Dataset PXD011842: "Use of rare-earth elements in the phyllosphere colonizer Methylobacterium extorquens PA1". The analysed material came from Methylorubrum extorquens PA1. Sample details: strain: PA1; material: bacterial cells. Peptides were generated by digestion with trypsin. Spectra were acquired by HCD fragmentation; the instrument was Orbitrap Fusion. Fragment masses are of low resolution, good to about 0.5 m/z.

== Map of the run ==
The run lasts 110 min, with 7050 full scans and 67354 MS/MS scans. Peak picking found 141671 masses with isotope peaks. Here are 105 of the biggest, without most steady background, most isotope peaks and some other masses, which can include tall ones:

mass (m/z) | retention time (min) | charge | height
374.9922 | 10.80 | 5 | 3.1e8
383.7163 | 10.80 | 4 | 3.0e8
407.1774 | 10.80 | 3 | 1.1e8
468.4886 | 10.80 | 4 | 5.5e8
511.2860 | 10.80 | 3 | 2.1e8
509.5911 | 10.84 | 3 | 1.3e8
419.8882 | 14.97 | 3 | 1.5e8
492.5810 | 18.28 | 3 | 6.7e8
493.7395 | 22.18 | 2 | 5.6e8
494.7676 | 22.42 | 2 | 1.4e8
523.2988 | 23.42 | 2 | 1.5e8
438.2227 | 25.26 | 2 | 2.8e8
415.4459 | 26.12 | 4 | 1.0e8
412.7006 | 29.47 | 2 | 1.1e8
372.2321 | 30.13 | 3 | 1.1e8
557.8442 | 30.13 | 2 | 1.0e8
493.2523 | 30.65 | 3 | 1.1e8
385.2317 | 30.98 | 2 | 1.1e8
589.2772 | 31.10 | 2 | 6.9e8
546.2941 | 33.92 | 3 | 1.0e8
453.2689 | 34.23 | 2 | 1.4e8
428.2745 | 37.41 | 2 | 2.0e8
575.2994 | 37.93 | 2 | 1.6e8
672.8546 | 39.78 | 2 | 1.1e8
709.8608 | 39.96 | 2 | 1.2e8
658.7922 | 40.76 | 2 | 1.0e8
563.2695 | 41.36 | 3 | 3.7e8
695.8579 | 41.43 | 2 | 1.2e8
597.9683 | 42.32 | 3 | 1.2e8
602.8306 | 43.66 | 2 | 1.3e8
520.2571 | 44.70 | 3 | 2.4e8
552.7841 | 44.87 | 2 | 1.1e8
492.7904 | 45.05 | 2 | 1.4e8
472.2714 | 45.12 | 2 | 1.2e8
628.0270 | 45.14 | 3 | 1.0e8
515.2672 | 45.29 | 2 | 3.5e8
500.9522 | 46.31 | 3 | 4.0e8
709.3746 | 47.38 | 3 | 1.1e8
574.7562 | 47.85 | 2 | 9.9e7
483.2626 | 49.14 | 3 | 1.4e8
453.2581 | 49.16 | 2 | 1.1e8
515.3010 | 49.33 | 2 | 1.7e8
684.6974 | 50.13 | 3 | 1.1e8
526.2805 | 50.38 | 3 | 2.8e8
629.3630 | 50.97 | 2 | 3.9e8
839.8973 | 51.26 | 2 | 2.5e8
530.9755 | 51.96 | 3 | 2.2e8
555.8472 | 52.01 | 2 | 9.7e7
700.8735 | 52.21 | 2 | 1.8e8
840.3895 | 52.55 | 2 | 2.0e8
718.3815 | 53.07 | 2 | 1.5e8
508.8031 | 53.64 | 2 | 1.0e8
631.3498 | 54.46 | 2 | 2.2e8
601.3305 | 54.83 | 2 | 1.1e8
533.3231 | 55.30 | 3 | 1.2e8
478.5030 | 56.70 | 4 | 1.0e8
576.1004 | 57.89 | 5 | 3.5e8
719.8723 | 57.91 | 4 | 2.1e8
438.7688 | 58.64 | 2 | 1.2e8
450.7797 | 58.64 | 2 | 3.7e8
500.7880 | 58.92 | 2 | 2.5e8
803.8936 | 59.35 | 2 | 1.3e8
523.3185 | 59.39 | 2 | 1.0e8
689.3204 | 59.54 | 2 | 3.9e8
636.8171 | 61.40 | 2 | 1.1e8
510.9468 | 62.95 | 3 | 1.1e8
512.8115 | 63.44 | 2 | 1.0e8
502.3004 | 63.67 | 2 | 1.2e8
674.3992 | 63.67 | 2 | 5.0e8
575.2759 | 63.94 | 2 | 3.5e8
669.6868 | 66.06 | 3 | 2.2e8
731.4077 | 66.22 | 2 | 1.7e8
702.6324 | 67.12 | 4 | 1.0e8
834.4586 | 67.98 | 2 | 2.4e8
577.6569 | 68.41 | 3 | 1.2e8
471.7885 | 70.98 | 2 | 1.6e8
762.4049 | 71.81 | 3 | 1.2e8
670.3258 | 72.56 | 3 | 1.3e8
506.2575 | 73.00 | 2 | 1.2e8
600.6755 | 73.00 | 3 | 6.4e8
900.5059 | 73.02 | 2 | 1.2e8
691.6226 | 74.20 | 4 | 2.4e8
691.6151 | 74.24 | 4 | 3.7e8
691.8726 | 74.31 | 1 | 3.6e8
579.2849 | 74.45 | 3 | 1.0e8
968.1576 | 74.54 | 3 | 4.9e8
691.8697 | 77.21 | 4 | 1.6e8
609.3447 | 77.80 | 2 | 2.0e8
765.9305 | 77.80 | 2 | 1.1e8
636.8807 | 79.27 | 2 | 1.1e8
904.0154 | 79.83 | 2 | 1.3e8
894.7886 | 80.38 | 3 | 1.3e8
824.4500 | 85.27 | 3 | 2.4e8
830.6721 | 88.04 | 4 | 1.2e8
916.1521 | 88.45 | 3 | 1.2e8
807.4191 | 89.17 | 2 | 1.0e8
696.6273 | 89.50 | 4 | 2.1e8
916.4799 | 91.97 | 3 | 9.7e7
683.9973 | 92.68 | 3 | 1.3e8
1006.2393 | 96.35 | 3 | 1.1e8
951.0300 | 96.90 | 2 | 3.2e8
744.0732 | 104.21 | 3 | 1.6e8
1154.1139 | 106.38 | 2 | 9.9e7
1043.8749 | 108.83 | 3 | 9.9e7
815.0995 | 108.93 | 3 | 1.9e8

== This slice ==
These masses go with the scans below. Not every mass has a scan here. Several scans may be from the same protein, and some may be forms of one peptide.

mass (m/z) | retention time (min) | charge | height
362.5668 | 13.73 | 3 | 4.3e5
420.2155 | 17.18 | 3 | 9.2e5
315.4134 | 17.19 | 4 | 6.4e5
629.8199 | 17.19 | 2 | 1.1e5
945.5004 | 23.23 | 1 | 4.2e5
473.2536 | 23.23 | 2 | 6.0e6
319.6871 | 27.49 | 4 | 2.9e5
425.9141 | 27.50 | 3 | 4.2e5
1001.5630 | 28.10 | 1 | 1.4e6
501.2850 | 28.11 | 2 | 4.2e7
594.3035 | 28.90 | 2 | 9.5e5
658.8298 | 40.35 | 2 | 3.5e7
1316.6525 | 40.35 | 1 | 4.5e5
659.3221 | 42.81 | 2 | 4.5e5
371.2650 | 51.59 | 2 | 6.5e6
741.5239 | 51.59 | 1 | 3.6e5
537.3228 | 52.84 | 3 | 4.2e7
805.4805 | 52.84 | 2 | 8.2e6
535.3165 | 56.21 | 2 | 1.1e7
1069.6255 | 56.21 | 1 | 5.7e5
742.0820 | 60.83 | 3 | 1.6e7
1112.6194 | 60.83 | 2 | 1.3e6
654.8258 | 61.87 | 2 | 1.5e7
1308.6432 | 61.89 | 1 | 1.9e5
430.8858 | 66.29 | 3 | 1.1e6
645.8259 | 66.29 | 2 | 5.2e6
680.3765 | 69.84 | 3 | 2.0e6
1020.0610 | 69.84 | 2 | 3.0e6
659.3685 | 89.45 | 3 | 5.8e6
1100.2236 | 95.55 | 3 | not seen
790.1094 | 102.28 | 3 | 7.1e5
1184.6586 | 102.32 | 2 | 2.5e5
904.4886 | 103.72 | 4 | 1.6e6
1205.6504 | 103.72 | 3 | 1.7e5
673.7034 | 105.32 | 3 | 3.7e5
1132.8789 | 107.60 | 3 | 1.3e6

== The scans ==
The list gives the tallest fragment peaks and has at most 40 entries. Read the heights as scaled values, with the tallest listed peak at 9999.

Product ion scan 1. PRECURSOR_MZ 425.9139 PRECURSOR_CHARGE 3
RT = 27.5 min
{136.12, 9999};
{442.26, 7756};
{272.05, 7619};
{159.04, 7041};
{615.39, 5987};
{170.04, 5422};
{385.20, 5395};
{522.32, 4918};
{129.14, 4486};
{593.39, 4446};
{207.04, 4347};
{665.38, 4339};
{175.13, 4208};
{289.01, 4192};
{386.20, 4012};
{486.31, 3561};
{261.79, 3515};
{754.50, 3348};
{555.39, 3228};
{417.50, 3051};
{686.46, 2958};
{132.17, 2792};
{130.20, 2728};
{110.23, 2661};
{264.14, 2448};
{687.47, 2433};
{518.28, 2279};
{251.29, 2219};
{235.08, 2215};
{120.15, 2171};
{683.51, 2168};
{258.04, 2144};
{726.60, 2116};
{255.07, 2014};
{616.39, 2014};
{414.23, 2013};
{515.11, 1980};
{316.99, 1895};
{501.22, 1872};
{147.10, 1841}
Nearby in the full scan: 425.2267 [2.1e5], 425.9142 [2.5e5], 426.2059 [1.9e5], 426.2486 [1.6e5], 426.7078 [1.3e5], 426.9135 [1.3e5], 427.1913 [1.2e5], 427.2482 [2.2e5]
Ion assignments: 110.23: imm(H); 175.13: y1; 255.07: y2-NH3; 261.79: y4^2+; 272.05: y2; 385.20: y3; 414.23: a4; 442.26: b4; 522.32: y4; 555.39: b5; 593.39: y5; 683.51: b6; 754.50: b7
Putative peptide: VRADIQAHLPR - very strong
Source protein: Cobalamin biosynthesis protein CobW (cobW, A0AAX3WLI1, Methylorubrum extorquens)

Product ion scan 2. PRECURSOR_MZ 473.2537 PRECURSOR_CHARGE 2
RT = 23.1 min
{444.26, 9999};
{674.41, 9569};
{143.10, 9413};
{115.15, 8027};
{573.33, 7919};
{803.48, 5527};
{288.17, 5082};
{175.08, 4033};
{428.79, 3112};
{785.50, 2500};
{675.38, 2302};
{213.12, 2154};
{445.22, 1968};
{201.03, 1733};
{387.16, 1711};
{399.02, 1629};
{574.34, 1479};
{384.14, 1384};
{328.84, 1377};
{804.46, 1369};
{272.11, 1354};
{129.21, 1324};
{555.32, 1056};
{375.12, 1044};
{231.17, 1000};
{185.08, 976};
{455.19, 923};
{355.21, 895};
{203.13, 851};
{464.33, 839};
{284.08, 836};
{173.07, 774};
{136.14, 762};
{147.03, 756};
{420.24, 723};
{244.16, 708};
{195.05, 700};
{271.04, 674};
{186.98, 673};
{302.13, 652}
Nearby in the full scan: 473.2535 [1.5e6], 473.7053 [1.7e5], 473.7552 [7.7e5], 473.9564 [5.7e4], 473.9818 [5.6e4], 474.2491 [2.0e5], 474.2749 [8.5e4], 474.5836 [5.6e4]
Ion assignments: 115.15: a2; 143.10: b2; 175.08: y1; 244.16: a3; 272.11: b3; 288.17: y2; 328.84: y6-H2O^2+; 355.21: b4-H2O; 387.16: y3; 444.26: y4; 445.22: y4 isotope; 464.33: prec-H2O^2+; 555.32: y5-H2O; 573.33: y5; 574.34: y5 isotope; 674.41: y6; 675.38: y6 isotope; 785.50: y7-H2O; 803.48: y7; 804.46: y7 isotope
Putative peptide: AAETEGVLR - very strong
Source protein: Cobalamin biosynthesis protein CobW (cobW, A0AAX3WLI1, Methylorubrum extorquens)

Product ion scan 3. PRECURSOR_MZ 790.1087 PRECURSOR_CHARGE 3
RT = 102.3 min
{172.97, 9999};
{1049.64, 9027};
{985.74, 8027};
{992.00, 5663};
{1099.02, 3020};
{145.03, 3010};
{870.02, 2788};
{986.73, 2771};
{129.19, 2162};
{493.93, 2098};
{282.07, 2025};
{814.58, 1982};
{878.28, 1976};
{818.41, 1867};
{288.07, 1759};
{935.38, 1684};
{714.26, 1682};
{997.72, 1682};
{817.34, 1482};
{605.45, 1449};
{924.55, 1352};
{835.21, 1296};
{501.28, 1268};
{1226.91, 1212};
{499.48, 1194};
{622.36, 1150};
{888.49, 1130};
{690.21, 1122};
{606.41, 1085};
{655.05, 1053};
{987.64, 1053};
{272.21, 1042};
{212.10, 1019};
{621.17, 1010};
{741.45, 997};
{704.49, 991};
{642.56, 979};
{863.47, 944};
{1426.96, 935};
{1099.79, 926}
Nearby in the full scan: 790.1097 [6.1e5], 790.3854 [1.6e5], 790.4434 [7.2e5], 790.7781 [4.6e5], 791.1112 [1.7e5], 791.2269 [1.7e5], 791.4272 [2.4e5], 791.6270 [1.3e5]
Ion assignments: 145.03: a1 or y2^2+; 172.97: b1; 272.21: b2; 288.07: y2; 501.28: b5; 605.45: y5; 642.56: y18^3+; 704.49: y6; 714.26: y13^2+; 817.34: y7; 878.28: y16^2+; 888.49: y8; 985.74: y9; 986.73: y9 isotope; 992.00: y19^2+; 1099.02: y21^2+; 1226.91: y11; 1426.96: y13
Putative peptide: [Carbamyl]-EVDGGLQTVSLKLPAIVTTDLR - strong
Source protein: Electron transfer flavoprotein subunit beta (etfB, A0A2N9AUN4, Methylorubrum extorquens)

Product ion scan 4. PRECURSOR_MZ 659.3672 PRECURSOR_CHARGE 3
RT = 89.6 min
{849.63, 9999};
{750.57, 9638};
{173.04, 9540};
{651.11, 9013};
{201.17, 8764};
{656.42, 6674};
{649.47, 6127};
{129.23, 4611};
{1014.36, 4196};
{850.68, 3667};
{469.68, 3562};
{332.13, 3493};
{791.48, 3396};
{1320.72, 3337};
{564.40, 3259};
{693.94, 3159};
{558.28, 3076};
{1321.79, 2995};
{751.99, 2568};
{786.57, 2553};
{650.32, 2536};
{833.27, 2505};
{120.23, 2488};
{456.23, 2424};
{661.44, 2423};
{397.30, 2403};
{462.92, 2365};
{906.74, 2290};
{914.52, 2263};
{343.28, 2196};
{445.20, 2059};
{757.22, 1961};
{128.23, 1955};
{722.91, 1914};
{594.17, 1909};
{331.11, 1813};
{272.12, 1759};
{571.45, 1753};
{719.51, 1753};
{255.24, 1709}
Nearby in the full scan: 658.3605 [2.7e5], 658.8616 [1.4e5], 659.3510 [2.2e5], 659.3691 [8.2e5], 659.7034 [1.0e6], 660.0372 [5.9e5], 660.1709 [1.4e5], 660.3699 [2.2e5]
Ion assignments: 120.23: imm(F); 129.23: y1-H2O; 173.04: a2; 201.17: b2; 272.12: b5^2+ or a3; 332.13: y4; 397.30: b4-H2O; 445.20: y5; 564.40: b10^2+; 649.47: y7; 650.32: y7 isotope; 656.42: b6; 750.57: y8; 849.63: y9; 850.68: y9 isotope; 906.74: b18-H2O^2+; 1014.36: b9; 1320.72: y13; 1321.79: y13 isotope
Putative peptide: SLVDKIPC[Carbamidomethyl]TIVTGFLGAGK - very strong
Source protein: a variant or close relative of Cobalamin biosynthesis protein CobW (cobW, A0AAX3WLI1, Methylorubrum extorquens)

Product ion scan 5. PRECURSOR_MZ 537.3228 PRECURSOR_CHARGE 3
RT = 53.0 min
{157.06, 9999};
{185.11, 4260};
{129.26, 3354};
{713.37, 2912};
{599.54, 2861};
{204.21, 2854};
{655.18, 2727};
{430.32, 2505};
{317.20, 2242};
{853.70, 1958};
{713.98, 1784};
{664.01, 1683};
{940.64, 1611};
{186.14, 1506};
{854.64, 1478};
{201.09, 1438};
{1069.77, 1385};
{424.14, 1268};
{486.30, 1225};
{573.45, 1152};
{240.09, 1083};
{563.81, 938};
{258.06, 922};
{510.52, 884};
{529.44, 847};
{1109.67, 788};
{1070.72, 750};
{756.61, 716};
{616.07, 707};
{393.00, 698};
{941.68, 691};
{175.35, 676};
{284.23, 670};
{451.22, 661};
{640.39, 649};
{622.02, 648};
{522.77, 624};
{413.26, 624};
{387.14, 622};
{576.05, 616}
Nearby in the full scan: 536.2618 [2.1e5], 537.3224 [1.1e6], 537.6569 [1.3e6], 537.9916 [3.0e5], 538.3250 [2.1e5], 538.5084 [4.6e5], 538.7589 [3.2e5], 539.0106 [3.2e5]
Ion assignments: 129.26: y1-H2O; 157.06: a2; 185.11: b2; 204.21: y2; 284.23: b3; 317.20: y3; 413.26: b4; 430.32: y4; 529.44: y5; 599.54: y11^2+; 655.18: y12-H2O^2+; 664.01: y12^2+; 713.37: y13^2+; 756.61: y7; 853.70: y8; 940.64: y9; 941.68: y9 isotope; 1069.77: y10; 1070.72: y10 isotope
Putative peptide: AIVEKESPNLVILGK - very strong
Source protein: Electron transfer flavoprotein subunit beta (etfB, A0A2N9AUN4, Methylorubrum extorquens)

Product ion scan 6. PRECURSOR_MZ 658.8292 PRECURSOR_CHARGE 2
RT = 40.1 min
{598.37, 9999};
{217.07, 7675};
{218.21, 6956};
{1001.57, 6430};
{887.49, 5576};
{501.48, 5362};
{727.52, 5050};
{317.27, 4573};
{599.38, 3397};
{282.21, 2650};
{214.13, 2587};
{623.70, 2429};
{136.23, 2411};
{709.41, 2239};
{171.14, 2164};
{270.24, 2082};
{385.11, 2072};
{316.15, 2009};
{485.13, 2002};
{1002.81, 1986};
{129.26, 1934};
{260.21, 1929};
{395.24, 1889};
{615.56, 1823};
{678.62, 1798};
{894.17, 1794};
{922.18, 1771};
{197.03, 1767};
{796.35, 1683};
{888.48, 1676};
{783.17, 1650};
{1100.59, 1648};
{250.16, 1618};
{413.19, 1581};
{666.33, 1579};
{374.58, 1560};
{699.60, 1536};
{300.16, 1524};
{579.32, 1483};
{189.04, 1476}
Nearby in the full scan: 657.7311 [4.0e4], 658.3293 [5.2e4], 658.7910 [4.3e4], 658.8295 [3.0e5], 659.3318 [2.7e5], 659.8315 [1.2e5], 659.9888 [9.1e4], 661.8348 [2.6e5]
Ion assignments: 189.04: a2; 217.07: b2; 218.21: y2; 300.16: y3-NH3 or y6^2+; 316.15: b3; 317.27: y3; 413.19: b4-NH3; 501.48: y5 or y9^2+; 598.37: y6; 599.38: y6 isotope; 709.41: y7-H2O; 727.52: y7; 887.49: y8; 888.48: y8 isotope; 1001.57: y9; 1100.59: y10
Putative peptide: TDVNC[Carbamidomethyl]EPLAVAK - very strong
Source protein: Electron transfer flavoprotein subunit beta (etfB, A0A2N9AUN4, Methylorubrum extorquens)

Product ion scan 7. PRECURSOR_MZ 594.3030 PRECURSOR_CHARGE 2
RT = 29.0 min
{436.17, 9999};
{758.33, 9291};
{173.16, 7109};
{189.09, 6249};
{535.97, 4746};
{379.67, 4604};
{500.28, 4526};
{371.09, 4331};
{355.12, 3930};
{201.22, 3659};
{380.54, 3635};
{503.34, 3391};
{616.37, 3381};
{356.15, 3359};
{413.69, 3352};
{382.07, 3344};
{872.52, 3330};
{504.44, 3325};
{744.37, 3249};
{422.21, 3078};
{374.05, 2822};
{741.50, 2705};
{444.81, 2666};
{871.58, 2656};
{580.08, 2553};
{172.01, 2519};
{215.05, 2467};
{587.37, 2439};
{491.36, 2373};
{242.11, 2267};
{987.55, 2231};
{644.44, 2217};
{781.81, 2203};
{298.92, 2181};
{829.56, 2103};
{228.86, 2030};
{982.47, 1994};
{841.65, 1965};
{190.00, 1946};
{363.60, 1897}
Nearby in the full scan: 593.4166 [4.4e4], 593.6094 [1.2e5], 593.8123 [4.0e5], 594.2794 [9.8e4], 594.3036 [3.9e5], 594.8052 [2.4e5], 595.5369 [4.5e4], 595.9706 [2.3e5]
Ion assignments: no ion series assigned
Putative peptide: none found

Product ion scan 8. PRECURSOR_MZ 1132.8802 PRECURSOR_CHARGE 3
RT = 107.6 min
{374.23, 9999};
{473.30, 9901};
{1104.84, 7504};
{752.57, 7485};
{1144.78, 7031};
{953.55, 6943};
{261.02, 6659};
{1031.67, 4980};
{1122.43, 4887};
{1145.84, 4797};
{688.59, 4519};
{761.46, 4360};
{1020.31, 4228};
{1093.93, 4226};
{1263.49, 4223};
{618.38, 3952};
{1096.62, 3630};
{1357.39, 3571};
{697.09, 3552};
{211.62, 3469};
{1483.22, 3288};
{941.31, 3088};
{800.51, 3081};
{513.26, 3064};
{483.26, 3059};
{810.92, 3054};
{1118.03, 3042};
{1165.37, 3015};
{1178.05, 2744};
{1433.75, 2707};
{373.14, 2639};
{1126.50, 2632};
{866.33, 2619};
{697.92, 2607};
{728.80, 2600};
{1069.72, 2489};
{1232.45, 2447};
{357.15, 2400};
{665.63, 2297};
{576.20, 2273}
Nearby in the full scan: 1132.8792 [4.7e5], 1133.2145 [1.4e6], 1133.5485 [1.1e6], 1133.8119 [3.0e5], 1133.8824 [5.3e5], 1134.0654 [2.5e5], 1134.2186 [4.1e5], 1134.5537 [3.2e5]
Ion assignments: 261.02: y2; 357.15: y3-NH3; 374.23: y3; 473.30: y4 or b5; 576.20: b11^2+; 697.09: b13^2+; 761.46: b14^2+; 800.51: y7; 810.92: b15^2+; 1031.67: y9; 1118.03: b20-H2O^2+; 1144.78: y10; 1145.84: y10 isotope; 1263.49: b12 or b22^2+
Putative peptide: AADQSVDHDNPLEEVFEDQILC[Carbamidomethyl]ADLVVLNK - strong
Source protein: Cobalamin biosynthesis protein CobW (cobW, A0AAX3WLI1, Methylorubrum extorquens)

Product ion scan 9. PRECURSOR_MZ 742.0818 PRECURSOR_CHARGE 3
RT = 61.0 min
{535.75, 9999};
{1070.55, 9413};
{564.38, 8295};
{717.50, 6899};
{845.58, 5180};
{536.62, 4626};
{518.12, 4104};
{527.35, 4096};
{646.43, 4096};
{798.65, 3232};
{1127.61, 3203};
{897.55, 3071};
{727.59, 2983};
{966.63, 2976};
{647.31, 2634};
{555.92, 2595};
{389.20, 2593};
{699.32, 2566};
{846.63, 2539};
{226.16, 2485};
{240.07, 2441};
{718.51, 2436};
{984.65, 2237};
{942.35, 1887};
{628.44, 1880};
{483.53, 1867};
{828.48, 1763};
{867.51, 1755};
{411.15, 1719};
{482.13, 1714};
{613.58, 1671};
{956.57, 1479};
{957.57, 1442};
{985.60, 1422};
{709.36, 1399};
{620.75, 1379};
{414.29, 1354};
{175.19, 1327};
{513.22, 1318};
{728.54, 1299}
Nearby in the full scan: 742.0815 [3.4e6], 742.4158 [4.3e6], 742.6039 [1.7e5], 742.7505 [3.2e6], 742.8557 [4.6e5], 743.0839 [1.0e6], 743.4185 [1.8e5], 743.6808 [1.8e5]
Ion assignments: 175.19: y1; 389.20: y3; 518.12: y4; 535.75: y9^2+; 564.38: y10^2+; 620.75: y11^2+; 628.44: b6; 646.43: y5; 709.36: b7-H2O; 717.50: y6; 718.51: y6 isotope; 727.59: b7; 728.54: b7 isotope; 798.65: b8; 828.48: y7-NH3; 845.58: y7; 846.63: y7 isotope; 897.55: b9; 956.57: y8-NH3; 966.63: b10-H2O; 984.65: b10; 985.60: b10 isotope; 1070.55: y9; 1127.61: y10
Putative peptide: GKVTEIVAVSIGPQQAQETLR - very strong
Source protein: Electron transfer flavoprotein subunit beta (etfB, A0A2N9AUN4, Methylorubrum extorquens)

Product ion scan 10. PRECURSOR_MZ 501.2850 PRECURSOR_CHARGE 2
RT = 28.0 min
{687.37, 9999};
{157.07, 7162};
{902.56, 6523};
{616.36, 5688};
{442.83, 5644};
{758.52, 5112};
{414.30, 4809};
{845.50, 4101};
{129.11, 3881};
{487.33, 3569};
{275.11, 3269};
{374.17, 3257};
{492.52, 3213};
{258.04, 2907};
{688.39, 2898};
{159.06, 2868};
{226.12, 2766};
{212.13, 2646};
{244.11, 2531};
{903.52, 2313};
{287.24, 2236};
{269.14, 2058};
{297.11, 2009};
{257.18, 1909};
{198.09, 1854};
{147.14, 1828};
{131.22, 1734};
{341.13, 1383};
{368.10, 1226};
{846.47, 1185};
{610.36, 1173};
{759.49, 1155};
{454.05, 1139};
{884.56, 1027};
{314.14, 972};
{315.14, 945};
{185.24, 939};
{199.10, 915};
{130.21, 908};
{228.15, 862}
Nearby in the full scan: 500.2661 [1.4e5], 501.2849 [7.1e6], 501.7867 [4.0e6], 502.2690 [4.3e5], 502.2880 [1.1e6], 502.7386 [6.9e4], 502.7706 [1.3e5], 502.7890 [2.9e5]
Ion assignments: 129.11: a2; 147.14: y1; 157.07: b2; 226.12: b3-H2O; 244.11: b3; 257.18: y2-H2O; 258.04: y2-NH3; 275.11: y2; 287.24: a4; 297.11: b4-H2O; 315.14: b4; 368.10: b5-H2O; 374.17: y3; 487.33: y4; 492.52: prec-H2O^2+; 610.36: b7-H2O; 616.36: y5; 687.37: y6; 688.39: y6 isotope; 758.52: y7; 759.49: y7 isotope; 845.50: y8; 846.47: y8 isotope; 884.56: y9-H2O; 902.56: y9; 903.52: y9 isotope
Putative peptide: VGSAAELVQK - very strong
Source protein: Electron transfer flavoprotein subunit beta (etfB, A0A2N9AUN4, Methylorubrum extorquens)

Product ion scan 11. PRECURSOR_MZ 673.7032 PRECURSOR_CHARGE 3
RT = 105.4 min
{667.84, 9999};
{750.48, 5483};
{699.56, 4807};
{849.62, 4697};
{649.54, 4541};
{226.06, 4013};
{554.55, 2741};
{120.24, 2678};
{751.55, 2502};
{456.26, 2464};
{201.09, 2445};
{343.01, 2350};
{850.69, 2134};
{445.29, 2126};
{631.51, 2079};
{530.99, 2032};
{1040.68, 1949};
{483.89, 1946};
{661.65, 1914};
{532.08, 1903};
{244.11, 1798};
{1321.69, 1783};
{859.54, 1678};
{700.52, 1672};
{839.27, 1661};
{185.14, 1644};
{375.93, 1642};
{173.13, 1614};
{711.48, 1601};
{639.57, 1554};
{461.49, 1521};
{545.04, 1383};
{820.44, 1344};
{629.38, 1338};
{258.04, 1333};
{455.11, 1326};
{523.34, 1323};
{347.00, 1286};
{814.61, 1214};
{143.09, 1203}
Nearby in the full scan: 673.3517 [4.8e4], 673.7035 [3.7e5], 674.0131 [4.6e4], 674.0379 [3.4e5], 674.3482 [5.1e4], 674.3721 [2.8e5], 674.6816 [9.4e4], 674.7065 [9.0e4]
Ion assignments: 120.24: imm(F); 226.06: b2-H2O; 244.11: b2; 343.01: b3; 375.93: y8^2+; 445.29: y5; 523.34: y11-H2O^2+; 631.51: y7-H2O; 649.54: y7; 667.84: prec-H2O^3+; 699.56: b6; 700.52: b6 isotope; 750.48: y8; 751.55: y8 isotope; 839.27: y16^2+; 849.62: y9; 850.69: y9 isotope
Putative peptide: [Carbamyl]-SLVDKIPC[Carbamidomethyl]TIVTGFLGAGK - weak
Source protein: a variant or close relative of Cobalamin biosynthesis protein CobW (cobW, A0AAX3WLI1, Methylorubrum extorquens), if the peptide is right

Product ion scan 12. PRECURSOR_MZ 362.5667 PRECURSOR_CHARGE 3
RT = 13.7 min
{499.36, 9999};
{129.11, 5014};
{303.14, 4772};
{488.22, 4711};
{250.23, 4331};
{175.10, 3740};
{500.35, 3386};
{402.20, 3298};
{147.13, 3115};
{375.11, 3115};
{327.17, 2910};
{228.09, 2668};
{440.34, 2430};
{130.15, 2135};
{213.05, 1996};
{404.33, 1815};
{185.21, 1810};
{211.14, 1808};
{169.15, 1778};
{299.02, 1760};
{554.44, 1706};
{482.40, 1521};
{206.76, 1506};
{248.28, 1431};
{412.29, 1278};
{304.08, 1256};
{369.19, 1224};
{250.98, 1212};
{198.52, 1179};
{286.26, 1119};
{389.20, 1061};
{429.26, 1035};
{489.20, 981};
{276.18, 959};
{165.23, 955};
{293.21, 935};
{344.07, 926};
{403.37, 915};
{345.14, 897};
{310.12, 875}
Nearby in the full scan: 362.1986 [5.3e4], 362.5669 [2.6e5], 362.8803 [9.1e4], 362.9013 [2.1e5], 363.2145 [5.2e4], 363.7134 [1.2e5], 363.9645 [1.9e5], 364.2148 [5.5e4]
Ion assignments: 175.10: y1; 250.23: y4^2+; 303.14: y2; 375.11: b3; 402.20: y3; 403.37: y3 isotope; 488.22: b4; 489.20: b4 isotope; 499.36: y4; 500.35: y4 isotope
Putative peptide: M[Oxidation]KVLVPVKR - very strong
Source protein: Electron transfer flavoprotein subunit beta (etfB, A0A2N9AUN4, Methylorubrum extorquens)

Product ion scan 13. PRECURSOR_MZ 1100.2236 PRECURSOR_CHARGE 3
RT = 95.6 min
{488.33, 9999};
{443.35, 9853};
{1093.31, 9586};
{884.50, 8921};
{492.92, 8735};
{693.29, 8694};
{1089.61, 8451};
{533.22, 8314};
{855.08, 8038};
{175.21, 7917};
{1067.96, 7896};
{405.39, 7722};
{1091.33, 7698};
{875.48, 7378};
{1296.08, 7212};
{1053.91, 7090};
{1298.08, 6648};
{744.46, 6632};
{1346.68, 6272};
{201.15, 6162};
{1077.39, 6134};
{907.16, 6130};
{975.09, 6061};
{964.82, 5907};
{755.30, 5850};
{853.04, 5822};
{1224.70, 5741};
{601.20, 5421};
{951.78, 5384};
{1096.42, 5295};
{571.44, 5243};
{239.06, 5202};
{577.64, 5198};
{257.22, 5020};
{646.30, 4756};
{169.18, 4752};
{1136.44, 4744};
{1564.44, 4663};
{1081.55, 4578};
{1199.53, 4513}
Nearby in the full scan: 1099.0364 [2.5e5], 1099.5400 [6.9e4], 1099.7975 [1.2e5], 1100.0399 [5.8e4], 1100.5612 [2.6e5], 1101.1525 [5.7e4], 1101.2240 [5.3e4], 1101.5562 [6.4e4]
Ion assignments: 175.21: y1; 488.33: y4; 492.92: b10^2+; 884.50: y8; 1199.53: y11; 1346.68: y12
Putative peptide: SRVTVDGVVAVVDGPAVAAGMFAEDPDALANQR as its M+1 isotope - strong
Source protein: Cobalamin biosynthesis protein CobW (cobW, A0AAX3WLI1, Methylorubrum extorquens)

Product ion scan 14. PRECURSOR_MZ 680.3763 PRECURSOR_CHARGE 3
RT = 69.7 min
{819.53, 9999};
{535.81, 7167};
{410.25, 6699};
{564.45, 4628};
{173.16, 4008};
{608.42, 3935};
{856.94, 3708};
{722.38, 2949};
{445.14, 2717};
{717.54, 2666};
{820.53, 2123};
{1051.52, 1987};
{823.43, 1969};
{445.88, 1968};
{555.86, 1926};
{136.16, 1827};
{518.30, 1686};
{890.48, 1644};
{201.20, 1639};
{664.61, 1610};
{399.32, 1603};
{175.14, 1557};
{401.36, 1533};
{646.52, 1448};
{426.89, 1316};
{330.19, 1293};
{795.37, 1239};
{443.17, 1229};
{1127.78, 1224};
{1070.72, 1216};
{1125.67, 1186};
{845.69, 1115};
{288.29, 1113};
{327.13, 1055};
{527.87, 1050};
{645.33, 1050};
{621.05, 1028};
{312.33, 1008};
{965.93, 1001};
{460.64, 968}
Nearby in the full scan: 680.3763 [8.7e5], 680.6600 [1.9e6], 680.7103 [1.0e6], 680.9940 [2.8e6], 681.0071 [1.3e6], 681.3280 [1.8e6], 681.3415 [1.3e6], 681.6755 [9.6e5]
Compared with scan 9, the neutral mass is about 185.12 Da lighter. Shared peaks include scan 9's y5, y6, y7, y9, y9^2+, y10, y10^2+ and y11^2+. Moved by the same mass: scan 9's b6 to 443.17 (b4 here).
Ion assignments: 173.16: a2; 175.14: y1; 201.20: b2; 288.29: y2; 312.33: b3-H2O; 330.19: b3; 443.17: b4; 518.30: y4; 535.81: y9^2+; 564.45: y10^2+; 621.05: y11^2+; 646.52: y5; 664.61: y12^2+; 717.54: y6; 845.69: y7; 1070.72: y9; 1127.78: y10
Putative peptide: VTEIVAVSIGPQQAQETLR - very strong
Source protein: Electron transfer flavoprotein subunit beta (etfB, A0A2N9AUN4, Methylorubrum extorquens)

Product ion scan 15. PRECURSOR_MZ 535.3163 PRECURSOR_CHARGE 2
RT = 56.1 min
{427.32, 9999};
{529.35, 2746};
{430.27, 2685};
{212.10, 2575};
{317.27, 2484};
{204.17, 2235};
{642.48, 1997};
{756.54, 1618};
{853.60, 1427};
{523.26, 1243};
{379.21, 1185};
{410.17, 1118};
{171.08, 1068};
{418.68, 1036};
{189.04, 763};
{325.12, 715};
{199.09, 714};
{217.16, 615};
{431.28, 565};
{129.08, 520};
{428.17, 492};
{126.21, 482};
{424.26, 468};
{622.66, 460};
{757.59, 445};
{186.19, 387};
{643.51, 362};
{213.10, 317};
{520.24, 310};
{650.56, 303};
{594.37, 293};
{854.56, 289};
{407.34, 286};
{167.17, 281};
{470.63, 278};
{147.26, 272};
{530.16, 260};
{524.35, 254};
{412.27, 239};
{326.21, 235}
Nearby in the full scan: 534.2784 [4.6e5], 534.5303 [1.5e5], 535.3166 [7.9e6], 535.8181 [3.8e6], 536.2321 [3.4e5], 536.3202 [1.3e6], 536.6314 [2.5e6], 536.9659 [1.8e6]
Compared with scan 5, this peptide measures about 540.33 Da lighter. Recurring here: scan 5's y2, y3, y4, y5, y7 and y8.
Ion assignments: 129.08: y1-H2O; 147.26: y1; 186.19: y2-H2O; 189.04: a2; 199.09: b2-H2O; 204.17: y2; 217.16: b2; 317.27: y3; 379.21: y7^2+; 410.17: b4-H2O; 412.27: y4-H2O; 427.32: y8^2+; 428.17: b4; 430.27: y4; 431.28: y4 isotope; 523.26: b5-H2O; 529.35: y5; 530.16: y5 isotope; 642.48: y6; 643.51: y6 isotope; 756.54: y7; 757.59: y7 isotope; 853.60: y8; 854.56: y8 isotope
Putative peptide: ESPNLVILGK - very strong
Source protein: Electron transfer flavoprotein subunit beta (etfB, A0A2N9AUN4, Methylorubrum extorquens)

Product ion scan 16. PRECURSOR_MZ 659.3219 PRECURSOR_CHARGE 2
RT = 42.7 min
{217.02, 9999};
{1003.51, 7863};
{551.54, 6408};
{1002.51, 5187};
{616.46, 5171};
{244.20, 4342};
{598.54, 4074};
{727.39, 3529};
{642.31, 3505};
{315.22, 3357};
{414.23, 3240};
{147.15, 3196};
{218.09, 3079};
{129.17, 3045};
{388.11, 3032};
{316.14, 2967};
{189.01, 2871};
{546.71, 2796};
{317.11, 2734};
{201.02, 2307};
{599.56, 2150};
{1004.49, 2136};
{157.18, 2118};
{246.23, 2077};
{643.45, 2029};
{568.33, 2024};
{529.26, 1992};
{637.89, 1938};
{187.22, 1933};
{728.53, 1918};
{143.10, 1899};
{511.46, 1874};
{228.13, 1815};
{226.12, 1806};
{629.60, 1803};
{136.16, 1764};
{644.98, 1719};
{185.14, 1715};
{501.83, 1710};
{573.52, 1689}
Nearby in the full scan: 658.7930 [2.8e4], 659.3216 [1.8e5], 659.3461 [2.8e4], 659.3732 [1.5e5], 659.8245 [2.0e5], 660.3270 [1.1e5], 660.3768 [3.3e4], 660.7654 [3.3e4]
Against scan 6, this peptide measures about 0.99 Da heavier. The peaks in common include that scan's b2, y6 and y7.
Ion assignments: 129.17: y1-H2O; 147.15: y1; 189.01: a2; 201.02: y2-NH3; 217.02: b2; 388.11: y4; 414.23: b4-NH3; 501.83: y9^2+; 551.54: y10^2+; 598.54: y6; 599.56: y6 isotope; 727.39: y7; 728.53: y7 isotope; 1002.51: y9
Putative peptide: TDVN[Deamidated]C[Carbamidomethyl]EPLAVAK - very strong
Source protein: Electron transfer flavoprotein subunit beta (etfB, A0A2N9AUN4, Methylorubrum extorquens)

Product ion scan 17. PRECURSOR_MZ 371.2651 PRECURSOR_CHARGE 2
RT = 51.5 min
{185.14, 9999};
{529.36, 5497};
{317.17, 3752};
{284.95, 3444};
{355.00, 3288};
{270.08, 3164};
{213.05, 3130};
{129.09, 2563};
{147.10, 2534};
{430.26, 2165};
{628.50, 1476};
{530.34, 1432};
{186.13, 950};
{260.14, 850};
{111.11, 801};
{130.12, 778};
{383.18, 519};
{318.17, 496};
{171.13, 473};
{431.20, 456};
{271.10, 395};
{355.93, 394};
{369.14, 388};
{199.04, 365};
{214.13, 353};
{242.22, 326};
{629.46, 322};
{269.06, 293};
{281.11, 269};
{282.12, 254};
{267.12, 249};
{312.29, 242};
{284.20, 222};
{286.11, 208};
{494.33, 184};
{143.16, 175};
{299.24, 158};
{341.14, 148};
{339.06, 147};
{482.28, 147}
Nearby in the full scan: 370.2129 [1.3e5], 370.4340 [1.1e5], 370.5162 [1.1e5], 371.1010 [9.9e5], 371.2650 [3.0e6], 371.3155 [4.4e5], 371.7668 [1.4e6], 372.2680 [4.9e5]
Ion assignments: 129.09: y1-H2O; 147.10: y1; 185.14: a2; 213.05: b2; 242.22: y2-H2O; 260.14: y2; 284.20: a3; 312.29: b3; 317.17: y3; 430.26: y4; 431.20: y4 isotope; 482.28: b5; 529.36: y5; 530.34: y5 isotope; 628.50: y6; 629.46: y6 isotope
Putative peptide: LVVIGLK - very strong
Source protein: Cobalamin biosynthesis protein CobW (cobW, A0AAX3WLI1, Methylorubrum extorquens)

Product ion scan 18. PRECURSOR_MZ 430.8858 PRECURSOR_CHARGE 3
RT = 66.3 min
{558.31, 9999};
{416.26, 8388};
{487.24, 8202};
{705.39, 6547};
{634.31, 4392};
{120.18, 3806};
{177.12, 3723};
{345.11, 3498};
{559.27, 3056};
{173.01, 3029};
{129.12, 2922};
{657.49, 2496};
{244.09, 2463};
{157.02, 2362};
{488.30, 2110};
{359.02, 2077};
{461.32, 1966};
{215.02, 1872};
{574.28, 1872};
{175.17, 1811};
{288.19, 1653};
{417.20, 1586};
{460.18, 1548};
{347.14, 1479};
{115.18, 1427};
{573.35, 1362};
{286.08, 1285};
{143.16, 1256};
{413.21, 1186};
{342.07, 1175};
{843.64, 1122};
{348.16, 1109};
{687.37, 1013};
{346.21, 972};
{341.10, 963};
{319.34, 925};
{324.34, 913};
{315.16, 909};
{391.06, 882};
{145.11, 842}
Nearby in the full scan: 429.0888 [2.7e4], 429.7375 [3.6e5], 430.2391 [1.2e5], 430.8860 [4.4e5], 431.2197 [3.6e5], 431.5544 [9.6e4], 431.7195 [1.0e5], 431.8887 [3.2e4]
Ion assignments: 120.18: imm(F); 173.01: y3^2+; 177.12: a2; 215.02: y2-NH3; 345.11: y3; 416.26: y4; 417.20: y4 isotope; 487.24: y5; 488.30: y5 isotope; 558.31: y6; 559.27: y6 isotope; 634.31: b6; 657.49: y7; 843.64: y9
Putative peptide: GFDQDAVAAALRG - very strong
Source protein: Cobalamin biosynthesis protein CobW (cobW, A0AAX3WLI1, Methylorubrum extorquens)

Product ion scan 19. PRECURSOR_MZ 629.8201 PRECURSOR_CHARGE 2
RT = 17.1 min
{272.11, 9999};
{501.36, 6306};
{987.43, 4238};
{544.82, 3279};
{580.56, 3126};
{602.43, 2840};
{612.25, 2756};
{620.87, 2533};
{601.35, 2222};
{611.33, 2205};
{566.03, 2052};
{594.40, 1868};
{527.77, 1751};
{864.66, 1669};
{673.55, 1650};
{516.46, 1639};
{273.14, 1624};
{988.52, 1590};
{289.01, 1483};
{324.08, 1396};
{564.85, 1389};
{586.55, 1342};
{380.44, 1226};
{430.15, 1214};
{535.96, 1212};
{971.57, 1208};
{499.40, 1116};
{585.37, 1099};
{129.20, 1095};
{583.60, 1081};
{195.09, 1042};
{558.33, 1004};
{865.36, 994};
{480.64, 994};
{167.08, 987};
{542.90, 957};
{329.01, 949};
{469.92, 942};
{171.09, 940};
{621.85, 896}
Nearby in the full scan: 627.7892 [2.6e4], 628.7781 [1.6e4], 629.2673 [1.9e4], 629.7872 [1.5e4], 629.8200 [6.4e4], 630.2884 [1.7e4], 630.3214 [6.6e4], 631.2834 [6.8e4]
Ion assignments: 129.20: y1-H2O; 171.09: b2; 501.36: y7^2+; 544.82: y8^2+; 558.33: b5; 580.56: y9^2+; 586.55: y4; 620.87: prec-H2O^2+; 673.55: b6; 864.66: y6
Putative peptide: VASHYDRPWK - very strong
Source protein: Cobalamin biosynthesis protein CobW (cobW, A0AAX3WLI1, Methylorubrum extorquens)

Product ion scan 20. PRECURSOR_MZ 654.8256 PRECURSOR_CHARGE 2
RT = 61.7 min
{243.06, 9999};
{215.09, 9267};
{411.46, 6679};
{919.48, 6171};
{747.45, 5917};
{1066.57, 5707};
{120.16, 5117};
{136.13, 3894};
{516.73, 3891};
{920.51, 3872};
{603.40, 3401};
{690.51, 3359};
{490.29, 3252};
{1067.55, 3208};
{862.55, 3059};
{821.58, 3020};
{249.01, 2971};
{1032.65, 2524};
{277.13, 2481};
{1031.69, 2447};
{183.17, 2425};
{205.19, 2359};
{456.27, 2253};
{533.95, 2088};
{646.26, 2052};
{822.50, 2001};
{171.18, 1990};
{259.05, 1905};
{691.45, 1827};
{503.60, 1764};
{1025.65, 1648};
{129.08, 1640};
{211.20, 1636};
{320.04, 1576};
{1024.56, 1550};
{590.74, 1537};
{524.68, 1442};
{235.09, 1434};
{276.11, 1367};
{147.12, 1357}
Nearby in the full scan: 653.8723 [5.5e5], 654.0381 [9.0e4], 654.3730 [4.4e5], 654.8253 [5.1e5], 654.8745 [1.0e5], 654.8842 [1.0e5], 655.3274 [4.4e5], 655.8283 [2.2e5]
Ion assignments: 120.16: imm(F); 215.09: a2; 243.06: b2; 276.11: y2; 490.29: y4; 533.95: y10^2+; 603.40: y5; 690.51: y6; 691.45: y6 isotope; 747.45: y7; 862.55: y8; 919.48: y9; 920.51: y9 isotope; 1066.57: y10; 1067.55: y10 isotope
Putative peptide: LEFGDGSIDVTR - very strong
Source protein: Electron transfer flavoprotein subunit beta (etfB, A0A2N9AUN4, Methylorubrum extorquens)

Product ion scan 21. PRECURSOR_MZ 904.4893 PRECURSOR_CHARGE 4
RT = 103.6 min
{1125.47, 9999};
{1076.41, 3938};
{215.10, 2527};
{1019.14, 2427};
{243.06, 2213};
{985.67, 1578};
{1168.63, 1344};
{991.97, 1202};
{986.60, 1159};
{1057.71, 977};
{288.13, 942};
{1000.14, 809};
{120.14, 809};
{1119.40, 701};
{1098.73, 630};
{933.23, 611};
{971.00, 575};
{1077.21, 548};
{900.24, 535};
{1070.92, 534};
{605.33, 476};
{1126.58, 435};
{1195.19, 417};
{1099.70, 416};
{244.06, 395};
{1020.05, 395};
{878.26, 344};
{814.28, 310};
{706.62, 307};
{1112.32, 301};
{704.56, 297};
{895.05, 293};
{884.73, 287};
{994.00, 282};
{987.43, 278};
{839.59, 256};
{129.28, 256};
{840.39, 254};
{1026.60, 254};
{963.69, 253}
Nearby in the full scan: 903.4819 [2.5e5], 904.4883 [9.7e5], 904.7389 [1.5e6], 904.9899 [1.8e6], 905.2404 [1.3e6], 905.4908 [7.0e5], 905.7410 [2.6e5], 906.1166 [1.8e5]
Relative to scan 3, the neutral mass is about 1246.62 Da heavier. The peaks in common include scan 3's y2, y5, y6, y9, y16^2+ and y19^2+.
Ion assignments: 120.14: imm(F); 215.10: a2; 243.06: b2; 288.13: y2; 605.33: y5; 704.56: y6; 814.28: y15^2+; 878.26: y16^2+; 900.24: prec-H2O^4+; 985.67: y9; 986.60: y9 isotope; 991.97: y19^2+; 1076.41: y31^3+; 1195.19: b23^2+
Putative peptide: LEFGDGSIDVTREVDGGLQTVSLKLPAIVTTDLR - strong
Source protein: Electron transfer flavoprotein subunit beta (etfB, A0A2N9AUN4, Methylorubrum extorquens)

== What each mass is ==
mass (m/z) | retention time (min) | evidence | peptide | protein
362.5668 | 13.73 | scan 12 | M[Oxidation]KVLVPVKR | etfB
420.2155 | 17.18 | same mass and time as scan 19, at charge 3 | VASHYDRPWK | cobW
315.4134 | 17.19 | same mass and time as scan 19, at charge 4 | VASHYDRPWK | cobW
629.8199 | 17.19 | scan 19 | VASHYDRPWK | cobW
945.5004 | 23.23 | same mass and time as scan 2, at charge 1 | AAETEGVLR | cobW
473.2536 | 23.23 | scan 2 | AAETEGVLR | cobW
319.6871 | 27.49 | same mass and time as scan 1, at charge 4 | VRADIQAHLPR | cobW
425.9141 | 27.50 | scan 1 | VRADIQAHLPR | cobW
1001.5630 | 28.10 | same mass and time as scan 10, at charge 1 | VGSAAELVQK | etfB
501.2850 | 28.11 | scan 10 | VGSAAELVQK | etfB
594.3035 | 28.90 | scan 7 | unknown | -
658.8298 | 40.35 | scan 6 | TDVNC[Carbamidomethyl]EPLAVAK | etfB
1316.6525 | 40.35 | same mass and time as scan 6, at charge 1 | TDVNC[Carbamidomethyl]EPLAVAK | etfB
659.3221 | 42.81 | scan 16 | TDVN[Deamidated]C[Carbamidomethyl]EPLAVAK | etfB
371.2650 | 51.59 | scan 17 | LVVIGLK | cobW
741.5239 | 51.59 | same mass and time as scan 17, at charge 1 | LVVIGLK | cobW
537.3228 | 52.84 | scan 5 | AIVEKESPNLVILGK | etfB
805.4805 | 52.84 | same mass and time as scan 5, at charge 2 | AIVEKESPNLVILGK | etfB
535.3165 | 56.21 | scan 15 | ESPNLVILGK | etfB
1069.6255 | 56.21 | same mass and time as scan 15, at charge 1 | ESPNLVILGK | etfB
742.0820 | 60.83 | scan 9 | GKVTEIVAVSIGPQQAQETLR | etfB
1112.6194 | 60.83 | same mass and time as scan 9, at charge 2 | GKVTEIVAVSIGPQQAQETLR | etfB
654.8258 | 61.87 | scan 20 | LEFGDGSIDVTR | etfB
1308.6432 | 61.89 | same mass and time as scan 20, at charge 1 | LEFGDGSIDVTR | etfB
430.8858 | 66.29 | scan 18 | GFDQDAVAAALRG | cobW
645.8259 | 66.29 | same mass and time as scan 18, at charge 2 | GFDQDAVAAALRG | cobW
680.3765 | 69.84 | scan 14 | VTEIVAVSIGPQQAQETLR | etfB
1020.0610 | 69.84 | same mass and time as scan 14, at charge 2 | VTEIVAVSIGPQQAQETLR | etfB
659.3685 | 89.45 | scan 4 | SLVDKIPC[Carbamidomethyl]TIVTGFLGAGK | a variant or close relative of cobW
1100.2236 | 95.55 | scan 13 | SRVTVDGVVAVVDGPAVAAGMFAEDPDALANQR as its M+1 isotope | cobW
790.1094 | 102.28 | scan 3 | [Carbamyl]-EVDGGLQTVSLKLPAIVTTDLR | etfB
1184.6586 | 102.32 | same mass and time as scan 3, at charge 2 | [Carbamyl]-EVDGGLQTVSLKLPAIVTTDLR | etfB
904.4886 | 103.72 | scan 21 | LEFGDGSIDVTREVDGGLQTVSLKLPAIVTTDLR | etfB
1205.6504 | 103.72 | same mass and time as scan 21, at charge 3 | LEFGDGSIDVTREVDGGLQTVSLKLPAIVTTDLR | etfB
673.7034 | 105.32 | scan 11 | [Carbamyl]-SLVDKIPC[Carbamidomethyl]TIVTGFLGAGK (only a guess) | a variant or close relative of cobW, if the peptide is right
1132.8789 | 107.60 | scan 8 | AADQSVDHDNPLEEVFEDQILC[Carbamidomethyl]ADLVVLNK | cobW

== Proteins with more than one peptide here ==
- Scans 1, 2, 4, 8, 13, 17, 18 and 19: 8 peptides of Cobalamin biosynthesis protein CobW (cobW, A0AAX3WLI1, Methylorubrum extorquens) or of its close relatives. Scan 11 may belong here too.
- Scans 3, 5, 6, 9, 10, 12, 14, 15, 16, 20 and 21: 10 peptides of Electron transfer flavoprotein subunit beta (etfB, A0A2N9AUN4, Methylorubrum extorquens). These scans cover residues 1-9, 53-73, 88-99, 103-117, 146-179 and 232-241 of its 249 residues.